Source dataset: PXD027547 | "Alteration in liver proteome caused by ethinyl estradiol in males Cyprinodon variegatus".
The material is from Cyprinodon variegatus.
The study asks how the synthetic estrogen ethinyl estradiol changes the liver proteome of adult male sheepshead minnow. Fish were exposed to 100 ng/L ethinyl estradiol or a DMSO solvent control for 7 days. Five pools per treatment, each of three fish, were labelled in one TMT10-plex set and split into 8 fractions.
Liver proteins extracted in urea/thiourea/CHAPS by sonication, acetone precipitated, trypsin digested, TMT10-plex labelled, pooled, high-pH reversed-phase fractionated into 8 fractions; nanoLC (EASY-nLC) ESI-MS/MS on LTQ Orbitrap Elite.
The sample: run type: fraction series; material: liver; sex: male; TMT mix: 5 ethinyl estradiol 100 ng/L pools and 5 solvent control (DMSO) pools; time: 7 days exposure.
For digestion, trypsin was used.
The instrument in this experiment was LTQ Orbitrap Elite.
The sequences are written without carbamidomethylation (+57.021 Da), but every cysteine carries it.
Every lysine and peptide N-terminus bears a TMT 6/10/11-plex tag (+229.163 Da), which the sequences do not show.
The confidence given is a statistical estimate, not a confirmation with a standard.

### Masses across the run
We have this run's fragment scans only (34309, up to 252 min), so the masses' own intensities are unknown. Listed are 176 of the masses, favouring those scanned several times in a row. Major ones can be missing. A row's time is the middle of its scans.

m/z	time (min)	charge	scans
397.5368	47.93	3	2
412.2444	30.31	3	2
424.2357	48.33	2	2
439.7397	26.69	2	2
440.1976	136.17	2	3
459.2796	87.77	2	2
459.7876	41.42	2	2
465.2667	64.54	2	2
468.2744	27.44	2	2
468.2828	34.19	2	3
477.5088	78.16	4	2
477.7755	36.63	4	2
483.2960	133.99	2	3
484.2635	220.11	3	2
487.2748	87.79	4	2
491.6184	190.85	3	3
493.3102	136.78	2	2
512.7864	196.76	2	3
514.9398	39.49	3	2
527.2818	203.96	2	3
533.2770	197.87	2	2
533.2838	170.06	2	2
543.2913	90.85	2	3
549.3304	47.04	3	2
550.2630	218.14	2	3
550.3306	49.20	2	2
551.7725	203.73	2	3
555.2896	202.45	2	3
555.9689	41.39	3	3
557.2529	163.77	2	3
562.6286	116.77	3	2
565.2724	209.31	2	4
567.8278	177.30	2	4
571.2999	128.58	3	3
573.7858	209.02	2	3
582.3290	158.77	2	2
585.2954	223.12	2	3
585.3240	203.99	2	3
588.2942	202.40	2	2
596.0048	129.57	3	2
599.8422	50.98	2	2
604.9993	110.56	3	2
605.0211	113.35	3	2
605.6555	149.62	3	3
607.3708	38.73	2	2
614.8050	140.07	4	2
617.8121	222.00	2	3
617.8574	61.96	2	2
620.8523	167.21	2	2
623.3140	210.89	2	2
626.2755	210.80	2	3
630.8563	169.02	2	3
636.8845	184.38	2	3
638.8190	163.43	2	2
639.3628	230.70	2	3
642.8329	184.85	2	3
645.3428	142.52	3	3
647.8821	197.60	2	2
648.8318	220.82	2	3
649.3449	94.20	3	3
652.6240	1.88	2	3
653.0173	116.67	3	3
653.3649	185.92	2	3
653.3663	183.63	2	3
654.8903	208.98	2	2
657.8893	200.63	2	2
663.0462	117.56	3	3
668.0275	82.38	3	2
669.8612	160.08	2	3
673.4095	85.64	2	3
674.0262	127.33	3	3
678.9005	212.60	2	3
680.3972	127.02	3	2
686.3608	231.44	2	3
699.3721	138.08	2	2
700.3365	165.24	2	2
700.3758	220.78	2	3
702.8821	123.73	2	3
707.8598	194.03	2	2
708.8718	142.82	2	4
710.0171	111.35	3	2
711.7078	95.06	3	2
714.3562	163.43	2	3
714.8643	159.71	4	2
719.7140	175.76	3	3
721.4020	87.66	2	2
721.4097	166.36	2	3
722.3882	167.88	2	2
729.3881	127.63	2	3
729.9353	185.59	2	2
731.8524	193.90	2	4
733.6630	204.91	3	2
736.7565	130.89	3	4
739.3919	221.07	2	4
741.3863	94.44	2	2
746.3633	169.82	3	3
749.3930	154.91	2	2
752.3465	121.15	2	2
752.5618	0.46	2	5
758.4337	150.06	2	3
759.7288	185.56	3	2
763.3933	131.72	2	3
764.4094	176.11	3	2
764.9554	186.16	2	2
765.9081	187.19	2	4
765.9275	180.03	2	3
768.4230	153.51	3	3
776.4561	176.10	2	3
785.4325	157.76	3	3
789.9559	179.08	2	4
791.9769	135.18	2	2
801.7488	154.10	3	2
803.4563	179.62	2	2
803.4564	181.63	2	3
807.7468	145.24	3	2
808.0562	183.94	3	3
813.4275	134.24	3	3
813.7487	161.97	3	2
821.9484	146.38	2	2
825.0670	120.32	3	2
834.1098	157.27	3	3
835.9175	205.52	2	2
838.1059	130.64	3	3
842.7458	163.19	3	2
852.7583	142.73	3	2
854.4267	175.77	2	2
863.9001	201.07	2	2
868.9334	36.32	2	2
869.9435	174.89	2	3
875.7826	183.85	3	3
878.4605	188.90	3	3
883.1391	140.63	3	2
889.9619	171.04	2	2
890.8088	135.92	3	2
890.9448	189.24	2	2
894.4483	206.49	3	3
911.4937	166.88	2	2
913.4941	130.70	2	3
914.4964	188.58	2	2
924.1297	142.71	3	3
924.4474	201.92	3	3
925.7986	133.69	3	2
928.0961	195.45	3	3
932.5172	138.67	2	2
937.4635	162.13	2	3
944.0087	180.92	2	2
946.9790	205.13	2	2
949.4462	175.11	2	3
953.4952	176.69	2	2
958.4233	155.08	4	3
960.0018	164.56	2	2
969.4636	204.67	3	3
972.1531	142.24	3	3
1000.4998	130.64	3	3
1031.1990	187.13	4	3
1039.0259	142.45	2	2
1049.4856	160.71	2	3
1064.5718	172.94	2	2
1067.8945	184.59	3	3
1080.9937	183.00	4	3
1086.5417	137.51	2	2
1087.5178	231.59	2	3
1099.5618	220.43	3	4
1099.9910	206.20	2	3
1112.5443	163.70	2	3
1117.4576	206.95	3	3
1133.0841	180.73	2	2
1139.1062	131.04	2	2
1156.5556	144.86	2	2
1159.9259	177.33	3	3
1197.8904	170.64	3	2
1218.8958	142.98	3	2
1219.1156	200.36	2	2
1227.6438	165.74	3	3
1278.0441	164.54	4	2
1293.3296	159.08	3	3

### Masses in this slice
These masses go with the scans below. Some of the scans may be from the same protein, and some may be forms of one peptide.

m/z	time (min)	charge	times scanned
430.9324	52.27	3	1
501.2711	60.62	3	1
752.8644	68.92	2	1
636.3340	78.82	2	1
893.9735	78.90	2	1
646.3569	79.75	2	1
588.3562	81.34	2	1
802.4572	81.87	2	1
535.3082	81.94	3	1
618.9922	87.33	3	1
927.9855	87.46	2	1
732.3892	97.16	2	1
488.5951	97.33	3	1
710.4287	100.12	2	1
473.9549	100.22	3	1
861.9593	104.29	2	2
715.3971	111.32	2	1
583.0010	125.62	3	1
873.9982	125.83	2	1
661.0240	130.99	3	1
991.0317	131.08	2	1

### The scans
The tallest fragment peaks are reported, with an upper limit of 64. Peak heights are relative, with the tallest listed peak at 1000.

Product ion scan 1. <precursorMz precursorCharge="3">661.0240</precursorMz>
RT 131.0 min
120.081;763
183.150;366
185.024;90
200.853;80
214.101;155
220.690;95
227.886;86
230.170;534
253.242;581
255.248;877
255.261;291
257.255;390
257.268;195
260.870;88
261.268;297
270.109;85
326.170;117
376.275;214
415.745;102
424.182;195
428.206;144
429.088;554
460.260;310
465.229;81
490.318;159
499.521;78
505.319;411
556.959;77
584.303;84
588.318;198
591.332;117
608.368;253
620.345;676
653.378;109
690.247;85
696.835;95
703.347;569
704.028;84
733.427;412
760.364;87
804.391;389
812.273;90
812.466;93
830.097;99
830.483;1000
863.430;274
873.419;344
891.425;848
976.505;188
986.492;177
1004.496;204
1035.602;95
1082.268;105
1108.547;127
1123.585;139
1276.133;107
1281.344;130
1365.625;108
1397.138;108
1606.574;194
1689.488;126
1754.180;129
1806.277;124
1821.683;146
Likeliest peptide: TEQDTSLFPLDEK, 0.99
Protein: glutamine--fructose-6-phosphate transaminase (isomerizing) (A0A3Q2FRW6)
Peak annotations:
ion	m/z
Imm-F	120.081
tag ion	230.170
int. PLD	326.170
y1+	376.275
y5++	415.745
b2+	460.260
y2+	505.319
b3+	588.318
y3+	620.345
b4+	703.347
y4+	733.427
b5+	804.391
y5-H2O+	812.466
y5+	830.483
a6+	863.430
b6-H2O+	873.419
b6+	891.425
b7-H2O+	986.492

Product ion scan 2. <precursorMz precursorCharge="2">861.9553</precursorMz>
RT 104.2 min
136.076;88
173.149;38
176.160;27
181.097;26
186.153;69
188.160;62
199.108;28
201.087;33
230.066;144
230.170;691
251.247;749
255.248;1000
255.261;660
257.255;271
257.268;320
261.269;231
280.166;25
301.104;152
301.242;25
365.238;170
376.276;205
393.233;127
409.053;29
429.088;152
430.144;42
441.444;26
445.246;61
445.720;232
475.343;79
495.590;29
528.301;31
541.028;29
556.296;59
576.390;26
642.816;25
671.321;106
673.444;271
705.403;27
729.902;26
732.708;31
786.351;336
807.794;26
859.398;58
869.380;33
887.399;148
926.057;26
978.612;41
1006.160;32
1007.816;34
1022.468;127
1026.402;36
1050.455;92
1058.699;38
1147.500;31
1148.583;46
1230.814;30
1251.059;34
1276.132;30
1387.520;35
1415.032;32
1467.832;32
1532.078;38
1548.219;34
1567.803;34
Likeliest peptide: YYDDTYPTVK, 0.99
Protein: Coatomer subunit zeta (A0A3Q2GIJ0)
Peak annotations:
ion	m/z
Imm-Y	136.076
tag ion	230.170
a1+	365.238
y1+	376.276
b1+	393.233
y2+	475.343
a2+	528.301
b2+	556.296
y3+	576.390
b3+	671.321
y4+	673.444
b4+	786.351
a5+	859.398
b5-H2O+	869.380
b5+	887.399
a6+	1022.468
b6+	1050.455

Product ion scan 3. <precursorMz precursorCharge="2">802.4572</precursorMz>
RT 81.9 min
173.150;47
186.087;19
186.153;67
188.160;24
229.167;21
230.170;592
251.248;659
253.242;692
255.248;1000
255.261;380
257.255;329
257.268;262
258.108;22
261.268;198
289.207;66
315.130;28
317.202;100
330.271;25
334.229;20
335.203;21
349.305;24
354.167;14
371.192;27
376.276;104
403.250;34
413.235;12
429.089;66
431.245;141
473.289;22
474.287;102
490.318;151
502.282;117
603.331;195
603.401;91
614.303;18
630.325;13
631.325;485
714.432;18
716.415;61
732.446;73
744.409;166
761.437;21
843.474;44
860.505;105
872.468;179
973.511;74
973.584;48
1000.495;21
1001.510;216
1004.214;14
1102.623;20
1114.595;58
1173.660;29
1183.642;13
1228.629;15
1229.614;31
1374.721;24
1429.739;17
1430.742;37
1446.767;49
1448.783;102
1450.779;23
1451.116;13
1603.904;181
Likeliest peptide: SNAEIQEINK, 0.99
Protein: Annexin (A0A3Q2DJ31)
Peak annotations:
ion	m/z
tag ion	230.170
a1+	289.207
int. NAE	315.130
b1+	317.202
int. EIQ	371.192
y1+	376.276
a2+	403.250
b2-H2O+	413.235
b2+	431.245
y2-NH3+	473.289
a3+	474.287
y2+	490.318
b3+	502.282
a4+	603.331
y3+	603.401
b4-NH3+	614.303
b4+	631.325
y4-H2O+	714.432
a5+	716.415
y4+	732.446
b5+	744.409
y5-NH3+	843.474
y5+	860.505
b6+	872.468
a7+	973.511
y6+	973.584
b7+	1001.510
y7+	1102.623
b8+	1114.595
y8+	1173.660
b9+	1228.629
p+	1603.904

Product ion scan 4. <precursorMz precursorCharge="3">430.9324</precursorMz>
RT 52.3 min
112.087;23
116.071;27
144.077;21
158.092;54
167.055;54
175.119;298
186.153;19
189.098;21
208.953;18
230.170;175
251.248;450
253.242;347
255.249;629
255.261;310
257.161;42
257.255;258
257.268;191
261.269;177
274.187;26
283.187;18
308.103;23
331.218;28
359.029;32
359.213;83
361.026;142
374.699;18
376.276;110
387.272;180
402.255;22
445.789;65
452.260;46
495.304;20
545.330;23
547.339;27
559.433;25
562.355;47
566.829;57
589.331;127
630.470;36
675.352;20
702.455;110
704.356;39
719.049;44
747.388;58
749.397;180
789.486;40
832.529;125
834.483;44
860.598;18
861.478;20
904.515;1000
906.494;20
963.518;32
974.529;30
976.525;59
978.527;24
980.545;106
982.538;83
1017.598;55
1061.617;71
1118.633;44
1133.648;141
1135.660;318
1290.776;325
Likeliest peptide: KDSDIVR, 0.99
Protein: Succinyl-CoA:3-ketoacid-coenzyme A transferase (A0A3Q2CU35)
Peak annotations:
ion	m/z
Imm-R-NH3	112.087
y1-NH3+	158.092
y1+	175.119
tag ion	230.170
y2-NH3+	257.161
y2+	274.187
y3+	387.272
a1+	559.433
y5+	589.331
b2+	702.455
y6+	704.356
b3+	789.486
b4+	904.515
b5+	1017.598
p+	1290.776

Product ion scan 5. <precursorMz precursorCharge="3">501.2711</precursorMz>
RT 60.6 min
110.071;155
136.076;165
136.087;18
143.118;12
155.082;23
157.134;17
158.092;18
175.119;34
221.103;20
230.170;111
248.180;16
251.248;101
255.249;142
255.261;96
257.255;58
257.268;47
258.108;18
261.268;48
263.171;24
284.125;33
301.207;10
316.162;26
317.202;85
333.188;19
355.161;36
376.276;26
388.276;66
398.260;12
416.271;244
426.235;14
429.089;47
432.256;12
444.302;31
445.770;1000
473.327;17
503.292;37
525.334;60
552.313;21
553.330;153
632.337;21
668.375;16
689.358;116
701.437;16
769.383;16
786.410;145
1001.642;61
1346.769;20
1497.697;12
Likeliest peptide: SVHYPGEAVGTR, 0.99
Protein: glutamine--fructose-6-phosphate transaminase (isomerizing) (A0A3Q2FRW6)
Peak annotations:
ion	m/z
Imm-H	110.071
Imm-Y	136.076
y1-NH3+	158.092
y1+	175.119
tag ion	230.170
int. GEA	258.108
int. PGE	284.125
y3-NH3+	316.162
b1+	317.202
y3+	333.188
int. PGEA	355.161
a2+	388.276
b2-H2O+	398.260
b2+	416.271
y4+	432.256
y5+	503.292
a3+	525.334
b3+	553.330
y6+	632.337
y7+	689.358
y8-NH3+	769.383
y8+	786.410

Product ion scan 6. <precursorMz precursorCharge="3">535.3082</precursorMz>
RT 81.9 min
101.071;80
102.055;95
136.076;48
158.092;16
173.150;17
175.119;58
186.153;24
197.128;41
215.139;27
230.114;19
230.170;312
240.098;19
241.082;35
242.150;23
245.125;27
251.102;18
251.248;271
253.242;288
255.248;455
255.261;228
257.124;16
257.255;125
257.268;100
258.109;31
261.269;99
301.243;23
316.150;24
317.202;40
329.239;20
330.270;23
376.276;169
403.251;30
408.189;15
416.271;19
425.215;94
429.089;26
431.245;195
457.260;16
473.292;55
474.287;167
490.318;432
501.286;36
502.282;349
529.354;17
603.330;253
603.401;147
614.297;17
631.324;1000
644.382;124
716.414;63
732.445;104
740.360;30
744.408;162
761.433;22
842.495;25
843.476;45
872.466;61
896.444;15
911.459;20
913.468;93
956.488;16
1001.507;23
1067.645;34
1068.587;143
The same neutral mass as scan 3, at another charge and at about the same time. Recurring here: scan 3's b4+, b5+, b6+, b7+, y1+, y2+, y3+ and y4+.
Likeliest peptide: SNAEIQEINK, 0.99
Protein: Annexin (A0A3Q2DJ31)
Peak annotations:
ion	m/z
Imm-Q	101.071
Imm-E	102.055
int. QE-CO	230.114
tag ion	230.170
int. QE-H2O	240.098
int. IQ	242.150
int. QE	258.109
b1+	317.202
y1+	376.276
a2+	403.251
b2+	431.245
y2-NH3+	473.292
a3+	474.287
y2+	490.318
b3+	502.282
a4+	603.330
y3+	603.401
b4-NH3+	614.297
b4+	631.324
a5+	716.414
y4+	732.445
b5+	744.408
y5-H2O+	842.495
y5-NH3+	843.476
b6+	872.466
b7+	1001.507
Apparently also in the isolation window: VSLDYSR/2 at m/z 534.80, with y1+ 175.119, b2+ 416.271, y3+ 425.215, b3+ 529.354, b4+ 644.382, y6+ 740.360

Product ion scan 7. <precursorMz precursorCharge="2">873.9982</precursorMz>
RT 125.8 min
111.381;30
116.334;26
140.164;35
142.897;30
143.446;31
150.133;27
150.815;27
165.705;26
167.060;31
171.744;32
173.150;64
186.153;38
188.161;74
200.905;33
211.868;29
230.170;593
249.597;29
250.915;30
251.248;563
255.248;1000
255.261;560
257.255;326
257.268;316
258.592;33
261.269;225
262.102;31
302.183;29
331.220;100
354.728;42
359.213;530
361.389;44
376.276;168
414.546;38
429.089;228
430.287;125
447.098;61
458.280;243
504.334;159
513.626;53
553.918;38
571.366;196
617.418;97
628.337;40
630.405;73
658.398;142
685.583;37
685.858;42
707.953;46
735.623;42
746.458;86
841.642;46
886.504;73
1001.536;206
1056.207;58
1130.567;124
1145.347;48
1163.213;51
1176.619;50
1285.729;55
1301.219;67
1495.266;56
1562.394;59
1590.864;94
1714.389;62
Likeliest peptide: EVLSLDDEIQK, 0.99
Protein: glutamine--fructose-6-phosphate transaminase (isomerizing) (A0A3Q2FRW6)
Peak annotations:
ion	m/z
tag ion	230.170
a1+	331.220
b1+	359.213
y1+	376.276
a2+	430.287
b2+	458.280
y2+	504.334
b3+	571.366
y3+	617.418
a4+	630.405
b4+	658.398
y4+	746.458
b6+	886.504
b7+	1001.536
b8+	1130.567
y8+	1176.619

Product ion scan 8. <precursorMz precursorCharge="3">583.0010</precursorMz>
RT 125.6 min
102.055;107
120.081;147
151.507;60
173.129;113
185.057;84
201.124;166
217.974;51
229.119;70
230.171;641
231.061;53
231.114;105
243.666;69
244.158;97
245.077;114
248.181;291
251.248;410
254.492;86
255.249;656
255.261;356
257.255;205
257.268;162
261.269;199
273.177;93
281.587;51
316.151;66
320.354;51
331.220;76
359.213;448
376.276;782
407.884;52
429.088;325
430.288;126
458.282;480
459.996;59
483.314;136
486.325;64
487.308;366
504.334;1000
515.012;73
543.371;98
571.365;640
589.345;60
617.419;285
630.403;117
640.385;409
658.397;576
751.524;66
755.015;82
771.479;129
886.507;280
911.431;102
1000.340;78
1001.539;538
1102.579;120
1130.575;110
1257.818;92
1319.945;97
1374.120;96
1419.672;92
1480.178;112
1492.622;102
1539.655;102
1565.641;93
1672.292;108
Same neutral mass as scan 7, in a different charge state and at about the same time. Recurring here: that scan's b3+, b4+, b6+, b7+, b8+, y1+, y2+ and y3+.
Likeliest peptide: EVLSLDDEIQK, 0.99
Protein: glutamine--fructose-6-phosphate transaminase (isomerizing) (A0A3Q2FRW6)
Peak annotations:
ion	m/z
Imm-E	102.055
int. LS-CO	173.129
int. LS	201.124
int. LD	229.119
tag ion	230.171
int. DD	231.061
y2-NH3++	244.158
int. DE	245.077
int. SLD	316.151
a1+	331.220
b1+	359.213
y1+	376.276
a2+	430.288
b2+	458.282
y2-H2O+	486.325
y2-NH3+	487.308
y2+	504.334
a3+	543.371
b3+	571.365
y3+	617.419
a4+	630.403
b4-H2O+	640.385
b4+	658.397
b5+	771.479
b6+	886.507
b7+	1001.539
a8+	1102.579
b8+	1130.575

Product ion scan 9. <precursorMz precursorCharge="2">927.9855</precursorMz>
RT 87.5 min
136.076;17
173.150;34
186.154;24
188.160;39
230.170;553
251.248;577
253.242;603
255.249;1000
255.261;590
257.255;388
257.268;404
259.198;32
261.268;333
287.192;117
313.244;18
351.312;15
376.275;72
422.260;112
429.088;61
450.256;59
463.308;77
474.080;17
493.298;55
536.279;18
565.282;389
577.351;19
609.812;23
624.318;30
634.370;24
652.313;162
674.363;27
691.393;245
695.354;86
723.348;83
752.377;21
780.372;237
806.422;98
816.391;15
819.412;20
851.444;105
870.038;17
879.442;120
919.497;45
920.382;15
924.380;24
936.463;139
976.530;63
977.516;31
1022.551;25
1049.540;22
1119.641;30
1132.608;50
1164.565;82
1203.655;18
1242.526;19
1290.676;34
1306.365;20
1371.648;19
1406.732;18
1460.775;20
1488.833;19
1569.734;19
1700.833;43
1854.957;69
Likeliest peptide: GYDSAGVGIDGGNSK, 0.99
Protein: glutamine--fructose-6-phosphate transaminase (isomerizing) (A0A3Q2FRW6)
Peak annotations:
ion	m/z
Imm-Y	136.076
tag ion	230.170
a1+	259.198
b1+	287.192
y1+	376.275
a2+	422.260
b2+	450.256
y2+	463.308
b3+	565.282
y3+	577.351
a4+	624.318
y4+	634.370
b4+	652.313
y5-NH3+	674.363
y5+	691.393
a5+	695.354
b5+	723.348
a6+	752.377
b6+	780.372
y6+	806.422
a7+	851.444
b7+	879.442
y7+	919.497
b8+	936.463
y8+	976.530
b9+	1049.540
y10+	1132.608
b10+	1164.565
y11+	1203.655
y12+	1290.676
p+	1854.957

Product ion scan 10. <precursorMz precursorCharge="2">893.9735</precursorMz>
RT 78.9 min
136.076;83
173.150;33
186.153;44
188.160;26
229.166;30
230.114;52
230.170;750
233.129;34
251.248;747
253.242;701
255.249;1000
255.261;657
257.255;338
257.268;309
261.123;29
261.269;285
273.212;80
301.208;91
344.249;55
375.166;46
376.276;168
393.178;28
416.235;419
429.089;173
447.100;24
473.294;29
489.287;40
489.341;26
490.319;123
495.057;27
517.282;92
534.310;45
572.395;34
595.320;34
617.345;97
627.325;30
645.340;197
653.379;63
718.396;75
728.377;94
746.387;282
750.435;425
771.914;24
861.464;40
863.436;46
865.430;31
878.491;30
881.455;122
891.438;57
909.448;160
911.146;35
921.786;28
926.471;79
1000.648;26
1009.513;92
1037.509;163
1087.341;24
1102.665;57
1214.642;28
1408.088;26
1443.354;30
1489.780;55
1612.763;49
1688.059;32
Likeliest peptide: ADTQTYQPYNK, 0.99
Protein: Enhancer of rudimentary homolog (A0A3Q2FD26)
Peak annotations:
ion	m/z
Imm-Y	136.076
tag ion	230.170
a1+	273.212
b1+	301.208
int. PYN	375.166
y1+	376.276
int. QTY	393.178
b2+	416.235
y2-NH3+	473.294
a3+	489.287
y2+	490.319
b3+	517.282
a4+	617.345
b4-H2O+	627.325
b4+	645.340
y3+	653.379
a5+	718.396
b5-H2O+	728.377
b5+	746.387
y4+	750.435
y5-NH3+	861.464
y5+	878.491
a6+	881.455
b6-H2O+	891.438
b6+	909.448
a7+	1009.513
b7+	1037.509

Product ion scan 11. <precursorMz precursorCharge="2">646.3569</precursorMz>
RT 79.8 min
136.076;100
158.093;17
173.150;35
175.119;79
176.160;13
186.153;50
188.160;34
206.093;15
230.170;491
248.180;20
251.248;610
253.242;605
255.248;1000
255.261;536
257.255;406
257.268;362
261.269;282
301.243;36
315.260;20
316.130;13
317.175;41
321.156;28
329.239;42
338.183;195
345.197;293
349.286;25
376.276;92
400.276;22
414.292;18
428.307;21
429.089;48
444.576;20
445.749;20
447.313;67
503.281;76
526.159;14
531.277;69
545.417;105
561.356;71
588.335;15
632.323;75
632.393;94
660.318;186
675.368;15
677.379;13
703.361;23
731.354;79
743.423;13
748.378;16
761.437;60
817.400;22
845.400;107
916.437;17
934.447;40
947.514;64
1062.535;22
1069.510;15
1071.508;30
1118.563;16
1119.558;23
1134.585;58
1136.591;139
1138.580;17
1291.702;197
Likeliest peptide: DWEANAK, 0.99
Protein: glutamine--fructose-6-phosphate transaminase (isomerizing) (A0A3Q2FRW6)
Peak annotations:
ion	m/z
tag ion	230.170
b1+	345.197
y1+	376.276
y2+	447.313
a2+	503.281
b2+	531.277
y3+	561.356
a3+	632.323
y4+	632.393
b3+	660.318
a4+	703.361
b4+	731.354
y5-H2O+	743.423
y5+	761.437
a5+	817.400
b5+	845.400
b6+	916.437
y6+	947.514
p+	1291.702

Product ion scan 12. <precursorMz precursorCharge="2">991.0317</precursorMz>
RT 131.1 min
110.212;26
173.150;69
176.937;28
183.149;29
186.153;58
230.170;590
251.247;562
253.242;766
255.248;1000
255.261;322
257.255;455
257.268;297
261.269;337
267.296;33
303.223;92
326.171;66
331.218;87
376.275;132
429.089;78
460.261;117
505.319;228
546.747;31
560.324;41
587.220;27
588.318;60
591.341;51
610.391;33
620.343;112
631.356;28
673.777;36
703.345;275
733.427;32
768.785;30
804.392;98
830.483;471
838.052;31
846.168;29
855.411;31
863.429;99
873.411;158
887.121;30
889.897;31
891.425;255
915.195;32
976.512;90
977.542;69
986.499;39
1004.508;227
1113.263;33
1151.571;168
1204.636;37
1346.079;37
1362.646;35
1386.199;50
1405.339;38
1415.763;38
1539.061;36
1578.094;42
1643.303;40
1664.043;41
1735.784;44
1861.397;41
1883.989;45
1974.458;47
The same neutral mass as scan 1, in a different charge state and at about the same time. Shared peaks include that scan's b4+, b5+, b6+, y1+, y2+, y3+, y4+ and y5+.
Likeliest peptide: TEQDTSLFPLDEK, 0.99
Protein: glutamine--fructose-6-phosphate transaminase (isomerizing) (A0A3Q2FRW6)
Peak annotations:
ion	m/z
tag ion	230.170
a1+	303.223
int. PLD	326.171
b1+	331.218
y1+	376.275
b2+	460.261
y2+	505.319
a3+	560.324
b3+	588.318
y3+	620.343
b4+	703.345
y4+	733.427
b5+	804.392
y5+	830.483
a6+	863.429
b6-H2O+	873.411
b6+	891.425
a7+	976.512
y6+	977.542
b7-H2O+	986.499
b7+	1004.508
b8+	1151.571

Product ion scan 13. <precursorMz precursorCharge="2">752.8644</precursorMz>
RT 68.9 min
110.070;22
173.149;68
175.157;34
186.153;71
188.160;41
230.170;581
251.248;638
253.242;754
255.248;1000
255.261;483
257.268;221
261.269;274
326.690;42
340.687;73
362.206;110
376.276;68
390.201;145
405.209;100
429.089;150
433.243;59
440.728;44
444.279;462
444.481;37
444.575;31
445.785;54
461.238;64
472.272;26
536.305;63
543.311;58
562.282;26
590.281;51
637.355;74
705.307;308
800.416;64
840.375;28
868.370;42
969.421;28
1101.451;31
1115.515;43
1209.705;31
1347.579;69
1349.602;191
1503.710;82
Likeliest peptide: CAEDYTCK, 0.99
Protein: 6-phosphogluconolactonase (A0A3Q2C665)
Peak annotations:
ion	m/z
tag ion	230.170
a1+	362.206
y1+	376.276
b1+	390.201
a2+	433.243
b2+	461.238
y2+	536.305
a3+	562.282
b3+	590.281
y3+	637.355
b4+	705.307
y4+	800.416
a5+	840.375
b5+	868.370
b6+	969.421
y7+	1115.515

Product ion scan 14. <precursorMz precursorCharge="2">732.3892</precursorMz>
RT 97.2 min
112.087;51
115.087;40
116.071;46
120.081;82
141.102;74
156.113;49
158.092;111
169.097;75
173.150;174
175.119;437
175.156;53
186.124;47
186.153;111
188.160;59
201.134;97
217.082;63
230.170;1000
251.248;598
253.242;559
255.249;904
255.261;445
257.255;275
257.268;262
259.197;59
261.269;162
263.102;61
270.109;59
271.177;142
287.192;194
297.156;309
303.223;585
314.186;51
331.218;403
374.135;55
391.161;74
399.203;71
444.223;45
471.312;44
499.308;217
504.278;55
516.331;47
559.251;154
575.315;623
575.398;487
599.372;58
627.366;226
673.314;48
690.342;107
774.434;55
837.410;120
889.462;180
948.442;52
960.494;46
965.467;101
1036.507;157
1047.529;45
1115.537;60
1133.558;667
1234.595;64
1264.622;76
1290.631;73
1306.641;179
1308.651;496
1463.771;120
Likeliest peptide: TPAQFDASELR, 0.99
Protein: Annexin (A0A3Q2DJ31)
Peak annotations:
ion	m/z
Imm-R-NH3	112.087
Imm-F	120.081
y1-NH3+	158.092
y1+	175.119
tag ion	230.170
y2-NH3+	271.177
int. PAQ	297.156
a1+	303.223
b1+	331.218
int. QFD	391.161
int. PAQF	444.223
a3+	471.312
b3+	499.308
y4+	504.278
int. PAQFD	559.251
y5+	575.315
a4+	599.372
b4+	627.366
y6-NH3+	673.314
y6+	690.342
b5+	774.434
y7+	837.410
b6+	889.462
y8-NH3+	948.442
b7+	960.494
y8+	965.467
y9+	1036.507
b8+	1047.529
y10+	1133.558
p+	1463.771

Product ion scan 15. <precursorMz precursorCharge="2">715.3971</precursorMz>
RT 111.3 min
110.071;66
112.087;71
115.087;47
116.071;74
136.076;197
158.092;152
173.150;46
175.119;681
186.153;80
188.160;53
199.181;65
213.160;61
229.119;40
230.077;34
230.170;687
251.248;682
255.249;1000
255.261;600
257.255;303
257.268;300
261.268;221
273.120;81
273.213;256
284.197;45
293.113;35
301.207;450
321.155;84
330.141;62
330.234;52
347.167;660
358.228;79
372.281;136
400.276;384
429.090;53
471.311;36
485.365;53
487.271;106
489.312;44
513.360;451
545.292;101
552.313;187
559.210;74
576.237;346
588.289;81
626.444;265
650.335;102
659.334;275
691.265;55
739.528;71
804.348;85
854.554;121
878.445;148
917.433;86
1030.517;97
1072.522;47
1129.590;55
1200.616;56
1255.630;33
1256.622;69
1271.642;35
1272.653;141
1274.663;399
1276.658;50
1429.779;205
Likeliest peptide: AVLILDNDGDR, 0.99
Protein: Coatomer subunit zeta (A0A3Q2GIJ0)
Peak annotations:
ion	m/z
Imm-R-NH3	112.087
y1-NH3+	158.092
y1+	175.119
tag ion	230.170
y2-NH3+	273.120
a1+	273.213
b1+	301.207
y3-NH3+	330.141
y3+	347.167
a2+	372.281
b2+	400.276
a3+	485.365
b3+	513.360
y5-NH3+	559.210
y5+	576.237
b4+	626.444
y6+	691.265
b5+	739.528
y7+	804.348
b6+	854.554
y8+	917.433
y9+	1030.517
y10+	1129.590
p+	1429.779

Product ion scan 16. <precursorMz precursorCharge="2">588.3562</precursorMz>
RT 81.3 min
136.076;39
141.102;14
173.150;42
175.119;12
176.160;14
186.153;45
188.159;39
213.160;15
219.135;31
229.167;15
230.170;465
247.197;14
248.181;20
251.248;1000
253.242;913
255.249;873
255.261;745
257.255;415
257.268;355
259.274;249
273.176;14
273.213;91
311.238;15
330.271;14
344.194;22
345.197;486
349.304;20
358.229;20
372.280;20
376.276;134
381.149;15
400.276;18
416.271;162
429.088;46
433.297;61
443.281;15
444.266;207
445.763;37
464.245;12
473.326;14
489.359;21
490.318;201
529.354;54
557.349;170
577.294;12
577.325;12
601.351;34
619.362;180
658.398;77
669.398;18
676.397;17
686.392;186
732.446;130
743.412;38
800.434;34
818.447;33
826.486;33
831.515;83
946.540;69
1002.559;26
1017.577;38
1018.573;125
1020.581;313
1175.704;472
Likeliest peptide: DVLEGGK, 0.95
Protein: 6-phosphogluconolactonase (A0A3Q2C665)
Peak annotations:
ion	m/z
tag ion	230.170
b1+	345.197
y1+	376.276
a2+	416.271
y2+	433.297
b2+	444.266
y3+	490.318
a3+	529.354
b3+	557.349
y4-H2O+	601.351
y4+	619.362
a4+	658.398
b4+	686.392
y5+	732.446
b5+	743.412
b6+	800.434
y6+	831.515
p+	1175.704

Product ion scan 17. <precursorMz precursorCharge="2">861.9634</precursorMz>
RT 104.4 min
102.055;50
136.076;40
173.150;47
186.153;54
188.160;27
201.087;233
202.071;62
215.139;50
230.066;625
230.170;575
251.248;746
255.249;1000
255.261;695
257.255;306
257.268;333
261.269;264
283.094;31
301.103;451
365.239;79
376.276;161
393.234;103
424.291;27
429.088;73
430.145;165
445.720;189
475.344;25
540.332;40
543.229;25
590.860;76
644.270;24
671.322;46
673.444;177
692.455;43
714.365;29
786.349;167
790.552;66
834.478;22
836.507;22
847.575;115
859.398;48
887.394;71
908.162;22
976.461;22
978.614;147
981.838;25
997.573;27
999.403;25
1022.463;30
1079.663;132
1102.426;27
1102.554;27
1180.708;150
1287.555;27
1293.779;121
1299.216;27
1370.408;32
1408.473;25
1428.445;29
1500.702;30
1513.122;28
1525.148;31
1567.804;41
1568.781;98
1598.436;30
Same precursor as scan 2 and at about the same time. Recurring here: that scan's b1+, b3+, b4+, b5+, y1+, y2+ and y4+.
Likeliest peptide: YYDDTYPTVK, 0.70
Protein: Coatomer subunit zeta (A0A3Q2GIJ0), if the peptide is right
Peak annotations:
ion	m/z
Imm-Y	136.076
tag ion	230.170
a1+	365.239
y1+	376.276
b1+	393.234
y2+	475.344
b3+	671.322
y4+	673.444
b4+	786.349
y5+	836.507
a5+	859.398
b5+	887.394

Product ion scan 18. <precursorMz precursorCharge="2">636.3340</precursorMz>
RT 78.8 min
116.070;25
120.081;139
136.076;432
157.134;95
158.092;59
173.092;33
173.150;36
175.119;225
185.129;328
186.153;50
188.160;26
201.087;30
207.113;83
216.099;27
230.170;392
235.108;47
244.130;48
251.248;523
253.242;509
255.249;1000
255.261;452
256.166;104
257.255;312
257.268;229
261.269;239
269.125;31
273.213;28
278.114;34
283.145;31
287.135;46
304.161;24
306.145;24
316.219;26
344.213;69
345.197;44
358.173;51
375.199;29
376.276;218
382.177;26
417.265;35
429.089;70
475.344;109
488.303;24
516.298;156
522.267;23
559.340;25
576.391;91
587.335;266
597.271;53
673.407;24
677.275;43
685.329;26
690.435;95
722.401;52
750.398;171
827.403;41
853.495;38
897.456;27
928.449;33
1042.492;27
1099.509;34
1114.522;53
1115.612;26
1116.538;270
Likeliest peptide: NTAAYFAER, 0.99
Protein: Annexin (A0A3Q2DJ31)
Peak annotations:
ion	m/z
Imm-F	120.081
Imm-Y	136.076
y1-NH3+	158.092
y1+	175.119
tag ion	230.170
int. TAA	244.130
y2-NH3+	287.135
y2+	304.161
int. AAY	306.145
a1+	316.219
b1+	344.213
y3-NH3+	358.173
y3+	375.199
int. AYF	382.177
a2+	417.265
a3+	488.303
b3+	516.298
y4+	522.267
a4+	559.340
b4+	587.335
y5+	685.329
a5+	722.401
b5+	750.398
y7+	827.403
y8+	928.449

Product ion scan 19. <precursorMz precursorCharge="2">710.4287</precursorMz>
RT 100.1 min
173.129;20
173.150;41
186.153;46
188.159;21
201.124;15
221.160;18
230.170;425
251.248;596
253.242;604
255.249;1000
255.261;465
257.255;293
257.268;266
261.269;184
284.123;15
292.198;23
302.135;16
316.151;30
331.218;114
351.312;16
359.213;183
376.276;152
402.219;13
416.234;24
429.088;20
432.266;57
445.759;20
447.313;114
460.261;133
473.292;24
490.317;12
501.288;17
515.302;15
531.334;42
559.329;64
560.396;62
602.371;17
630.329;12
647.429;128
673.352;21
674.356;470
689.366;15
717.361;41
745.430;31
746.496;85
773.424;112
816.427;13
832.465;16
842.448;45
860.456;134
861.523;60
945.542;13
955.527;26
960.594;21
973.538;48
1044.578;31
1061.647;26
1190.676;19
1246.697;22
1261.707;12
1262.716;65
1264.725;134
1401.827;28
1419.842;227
Likeliest peptide: ETVDVSLAK, 0.99
Protein: Annexin (A0A3Q2DJ31)
Peak annotations:
ion	m/z
tag ion	230.170
int. DVS-H2O	284.123
int. DVS	302.135
int. TVD	316.151
a1+	331.218
b1+	359.213
y1+	376.276
a2+	432.266
y2+	447.313
b2+	460.261
b3+	559.329
y3+	560.396
y4+	647.429
b4+	674.356
a5+	745.430
y5+	746.496
b5+	773.424
a6+	832.465
b6-H2O+	842.448
b6+	860.456
y6+	861.523
a7+	945.542
b7-H2O+	955.527
y7+	960.594
b7+	973.538
b8+	1044.578
y8+	1061.647
p+	1419.842

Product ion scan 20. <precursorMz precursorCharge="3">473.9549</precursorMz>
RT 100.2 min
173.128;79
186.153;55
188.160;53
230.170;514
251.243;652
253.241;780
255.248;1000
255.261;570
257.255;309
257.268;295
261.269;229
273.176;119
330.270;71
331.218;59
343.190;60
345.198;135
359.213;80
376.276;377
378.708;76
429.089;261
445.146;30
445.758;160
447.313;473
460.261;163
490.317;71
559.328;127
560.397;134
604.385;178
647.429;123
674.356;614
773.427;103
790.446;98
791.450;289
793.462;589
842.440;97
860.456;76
The same neutral mass as scan 19, in a different charge state and at about the same time. The peaks in common include that scan's b3+, b4+, b5+, b6+, y1+, y2+, y3+ and y4+.
Likeliest peptide: ETVDVSLAK, 0.99
Protein: Annexin (A0A3Q2DJ31)
Peak annotations:
ion	m/z
tag ion	230.170
a1+	331.218
b1+	359.213
y1+	376.276
y2+	447.313
b2+	460.261
b3+	559.328
y3+	560.397
y4+	647.429
b4+	674.356
b5+	773.427
b6-H2O+	842.440
b6+	860.456

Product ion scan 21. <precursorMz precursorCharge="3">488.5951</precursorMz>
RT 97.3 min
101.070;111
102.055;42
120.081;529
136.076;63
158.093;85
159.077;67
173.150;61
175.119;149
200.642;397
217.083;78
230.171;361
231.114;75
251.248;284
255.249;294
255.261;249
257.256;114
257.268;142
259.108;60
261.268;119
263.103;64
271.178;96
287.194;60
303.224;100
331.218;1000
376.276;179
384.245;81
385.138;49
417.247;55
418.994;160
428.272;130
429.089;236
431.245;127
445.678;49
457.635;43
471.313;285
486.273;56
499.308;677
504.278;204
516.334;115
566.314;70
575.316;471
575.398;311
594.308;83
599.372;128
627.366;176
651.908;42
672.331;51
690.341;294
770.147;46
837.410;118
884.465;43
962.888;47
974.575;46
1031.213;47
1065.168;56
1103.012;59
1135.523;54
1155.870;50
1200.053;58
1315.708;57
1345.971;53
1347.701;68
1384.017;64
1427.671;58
The same neutral mass as scan 14, at another charge and at about the same time. The peaks in common include scan 14's b1+, b3+, b4+, y1+, y4+, y5+, y6+ and y7+.
Likeliest peptide: TPAQFDASELR, 0.99
Protein: Annexin (A0A3Q2DJ31)
Peak annotations:
ion	m/z
Imm-Q	101.070
Imm-E	102.055
Imm-F	120.081
y1-NH3+	158.093
int. AS	159.077
y1+	175.119
int. SE	217.083
tag ion	230.171
int. FD	263.103
y2-NH3+	271.178
a1+	303.224
b1+	331.218
y3+	417.247
b2+	428.272
a3+	471.313
y4-H2O+	486.273
b3+	499.308
y4+	504.278
y5+	575.316
a4+	599.372
b4+	627.366
y6-H2O+	672.331
y6+	690.341
y7+	837.410

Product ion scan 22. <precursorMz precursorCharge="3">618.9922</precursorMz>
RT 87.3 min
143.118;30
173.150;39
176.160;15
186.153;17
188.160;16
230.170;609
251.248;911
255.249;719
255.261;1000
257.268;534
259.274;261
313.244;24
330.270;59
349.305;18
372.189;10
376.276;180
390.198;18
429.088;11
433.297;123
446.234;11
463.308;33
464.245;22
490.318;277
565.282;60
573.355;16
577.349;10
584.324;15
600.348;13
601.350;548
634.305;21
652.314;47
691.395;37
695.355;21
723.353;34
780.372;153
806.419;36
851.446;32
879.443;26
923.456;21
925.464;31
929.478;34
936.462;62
The same neutral mass as scan 9, at another charge and at about the same time. Shared peaks include that scan's b6+, b7+, b8+, y1+, y2+, y3+, y5+ and y6+.
Likeliest peptide: GYDSAGVGIDGGNSK, 0.90
Protein: glutamine--fructose-6-phosphate transaminase (isomerizing) (A0A3Q2FRW6)
Peak annotations:
ion	m/z
tag ion	230.170
y1+	376.276
y2+	463.308
b3+	565.282
y3+	577.349
b4-H2O+	634.305
b4+	652.314
y5+	691.395
a5+	695.355
b5+	723.353
b6+	780.372
y6+	806.419
a7+	851.446
b7+	879.443
b8+	936.462

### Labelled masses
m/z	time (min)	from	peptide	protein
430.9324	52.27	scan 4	KDSDIVR	Succinyl-CoA:3-ketoacid-coenzyme A transferase (A0A3Q2CU35)
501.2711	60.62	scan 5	SVHYPGEAVGTR	glutamine--fructose-6-phosphate transaminase (isomerizing) (A0A3Q2FRW6)
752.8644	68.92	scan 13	CAEDYTCK	6-phosphogluconolactonase (A0A3Q2C665)
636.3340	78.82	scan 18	NTAAYFAER	Annexin (A0A3Q2DJ31)
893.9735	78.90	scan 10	ADTQTYQPYNK	Enhancer of rudimentary homolog (A0A3Q2FD26)
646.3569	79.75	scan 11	DWEANAK	glutamine--fructose-6-phosphate transaminase (isomerizing) (A0A3Q2FRW6)
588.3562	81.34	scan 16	DVLEGGK	6-phosphogluconolactonase (A0A3Q2C665)
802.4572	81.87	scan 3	SNAEIQEINK	Annexin (A0A3Q2DJ31)
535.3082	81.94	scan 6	SNAEIQEINK	Annexin (A0A3Q2DJ31)
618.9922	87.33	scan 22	GYDSAGVGIDGGNSK	glutamine--fructose-6-phosphate transaminase (isomerizing) (A0A3Q2FRW6)
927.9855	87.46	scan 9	GYDSAGVGIDGGNSK	glutamine--fructose-6-phosphate transaminase (isomerizing) (A0A3Q2FRW6)
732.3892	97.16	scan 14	TPAQFDASELR	Annexin (A0A3Q2DJ31)
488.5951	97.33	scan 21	TPAQFDASELR	Annexin (A0A3Q2DJ31)
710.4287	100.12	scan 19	ETVDVSLAK	Annexin (A0A3Q2DJ31)
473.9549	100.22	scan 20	ETVDVSLAK	Annexin (A0A3Q2DJ31)
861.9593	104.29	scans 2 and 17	YYDDTYPTVK	Coatomer subunit zeta (A0A3Q2GIJ0)
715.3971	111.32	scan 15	AVLILDNDGDR	Coatomer subunit zeta (A0A3Q2GIJ0)
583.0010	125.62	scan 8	EVLSLDDEIQK	glutamine--fructose-6-phosphate transaminase (isomerizing) (A0A3Q2FRW6)
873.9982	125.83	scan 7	EVLSLDDEIQK	glutamine--fructose-6-phosphate transaminase (isomerizing) (A0A3Q2FRW6)
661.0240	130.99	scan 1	TEQDTSLFPLDEK	glutamine--fructose-6-phosphate transaminase (isomerizing) (A0A3Q2FRW6)
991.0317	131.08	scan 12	TEQDTSLFPLDEK	glutamine--fructose-6-phosphate transaminase (isomerizing) (A0A3Q2FRW6)

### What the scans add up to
- Scans 1, 5, 7, 8, 9, 11, 12 and 22: 5 peptides of glutamine--fructose-6-phosphate transaminase (isomerizing) (A0A3Q2FRW6). These scans cover residues 34-55, 191-202, 242-254 and 520-530 of its 682 residues.
- Scans 2 and 15: 2 peptides of Coatomer subunit zeta (A0A3Q2GIJ0). These scans cover residues 15-25 and 30-39 of its 177 residues. Scan 17 may belong here too.
- Scans 3, 6, 14, 18, 19, 20 and 21: 4 peptides of Annexin (A0A3Q2DJ31). These scans cover residues 269-279, 300-309, 347-355 and 428-436 of its 502 residues.
- Scans 13 and 16: 2 peptides of 6-phosphogluconolactonase (A0A3Q2C665). These scans cover residues 114-121 and 206-212 of its 253 residues.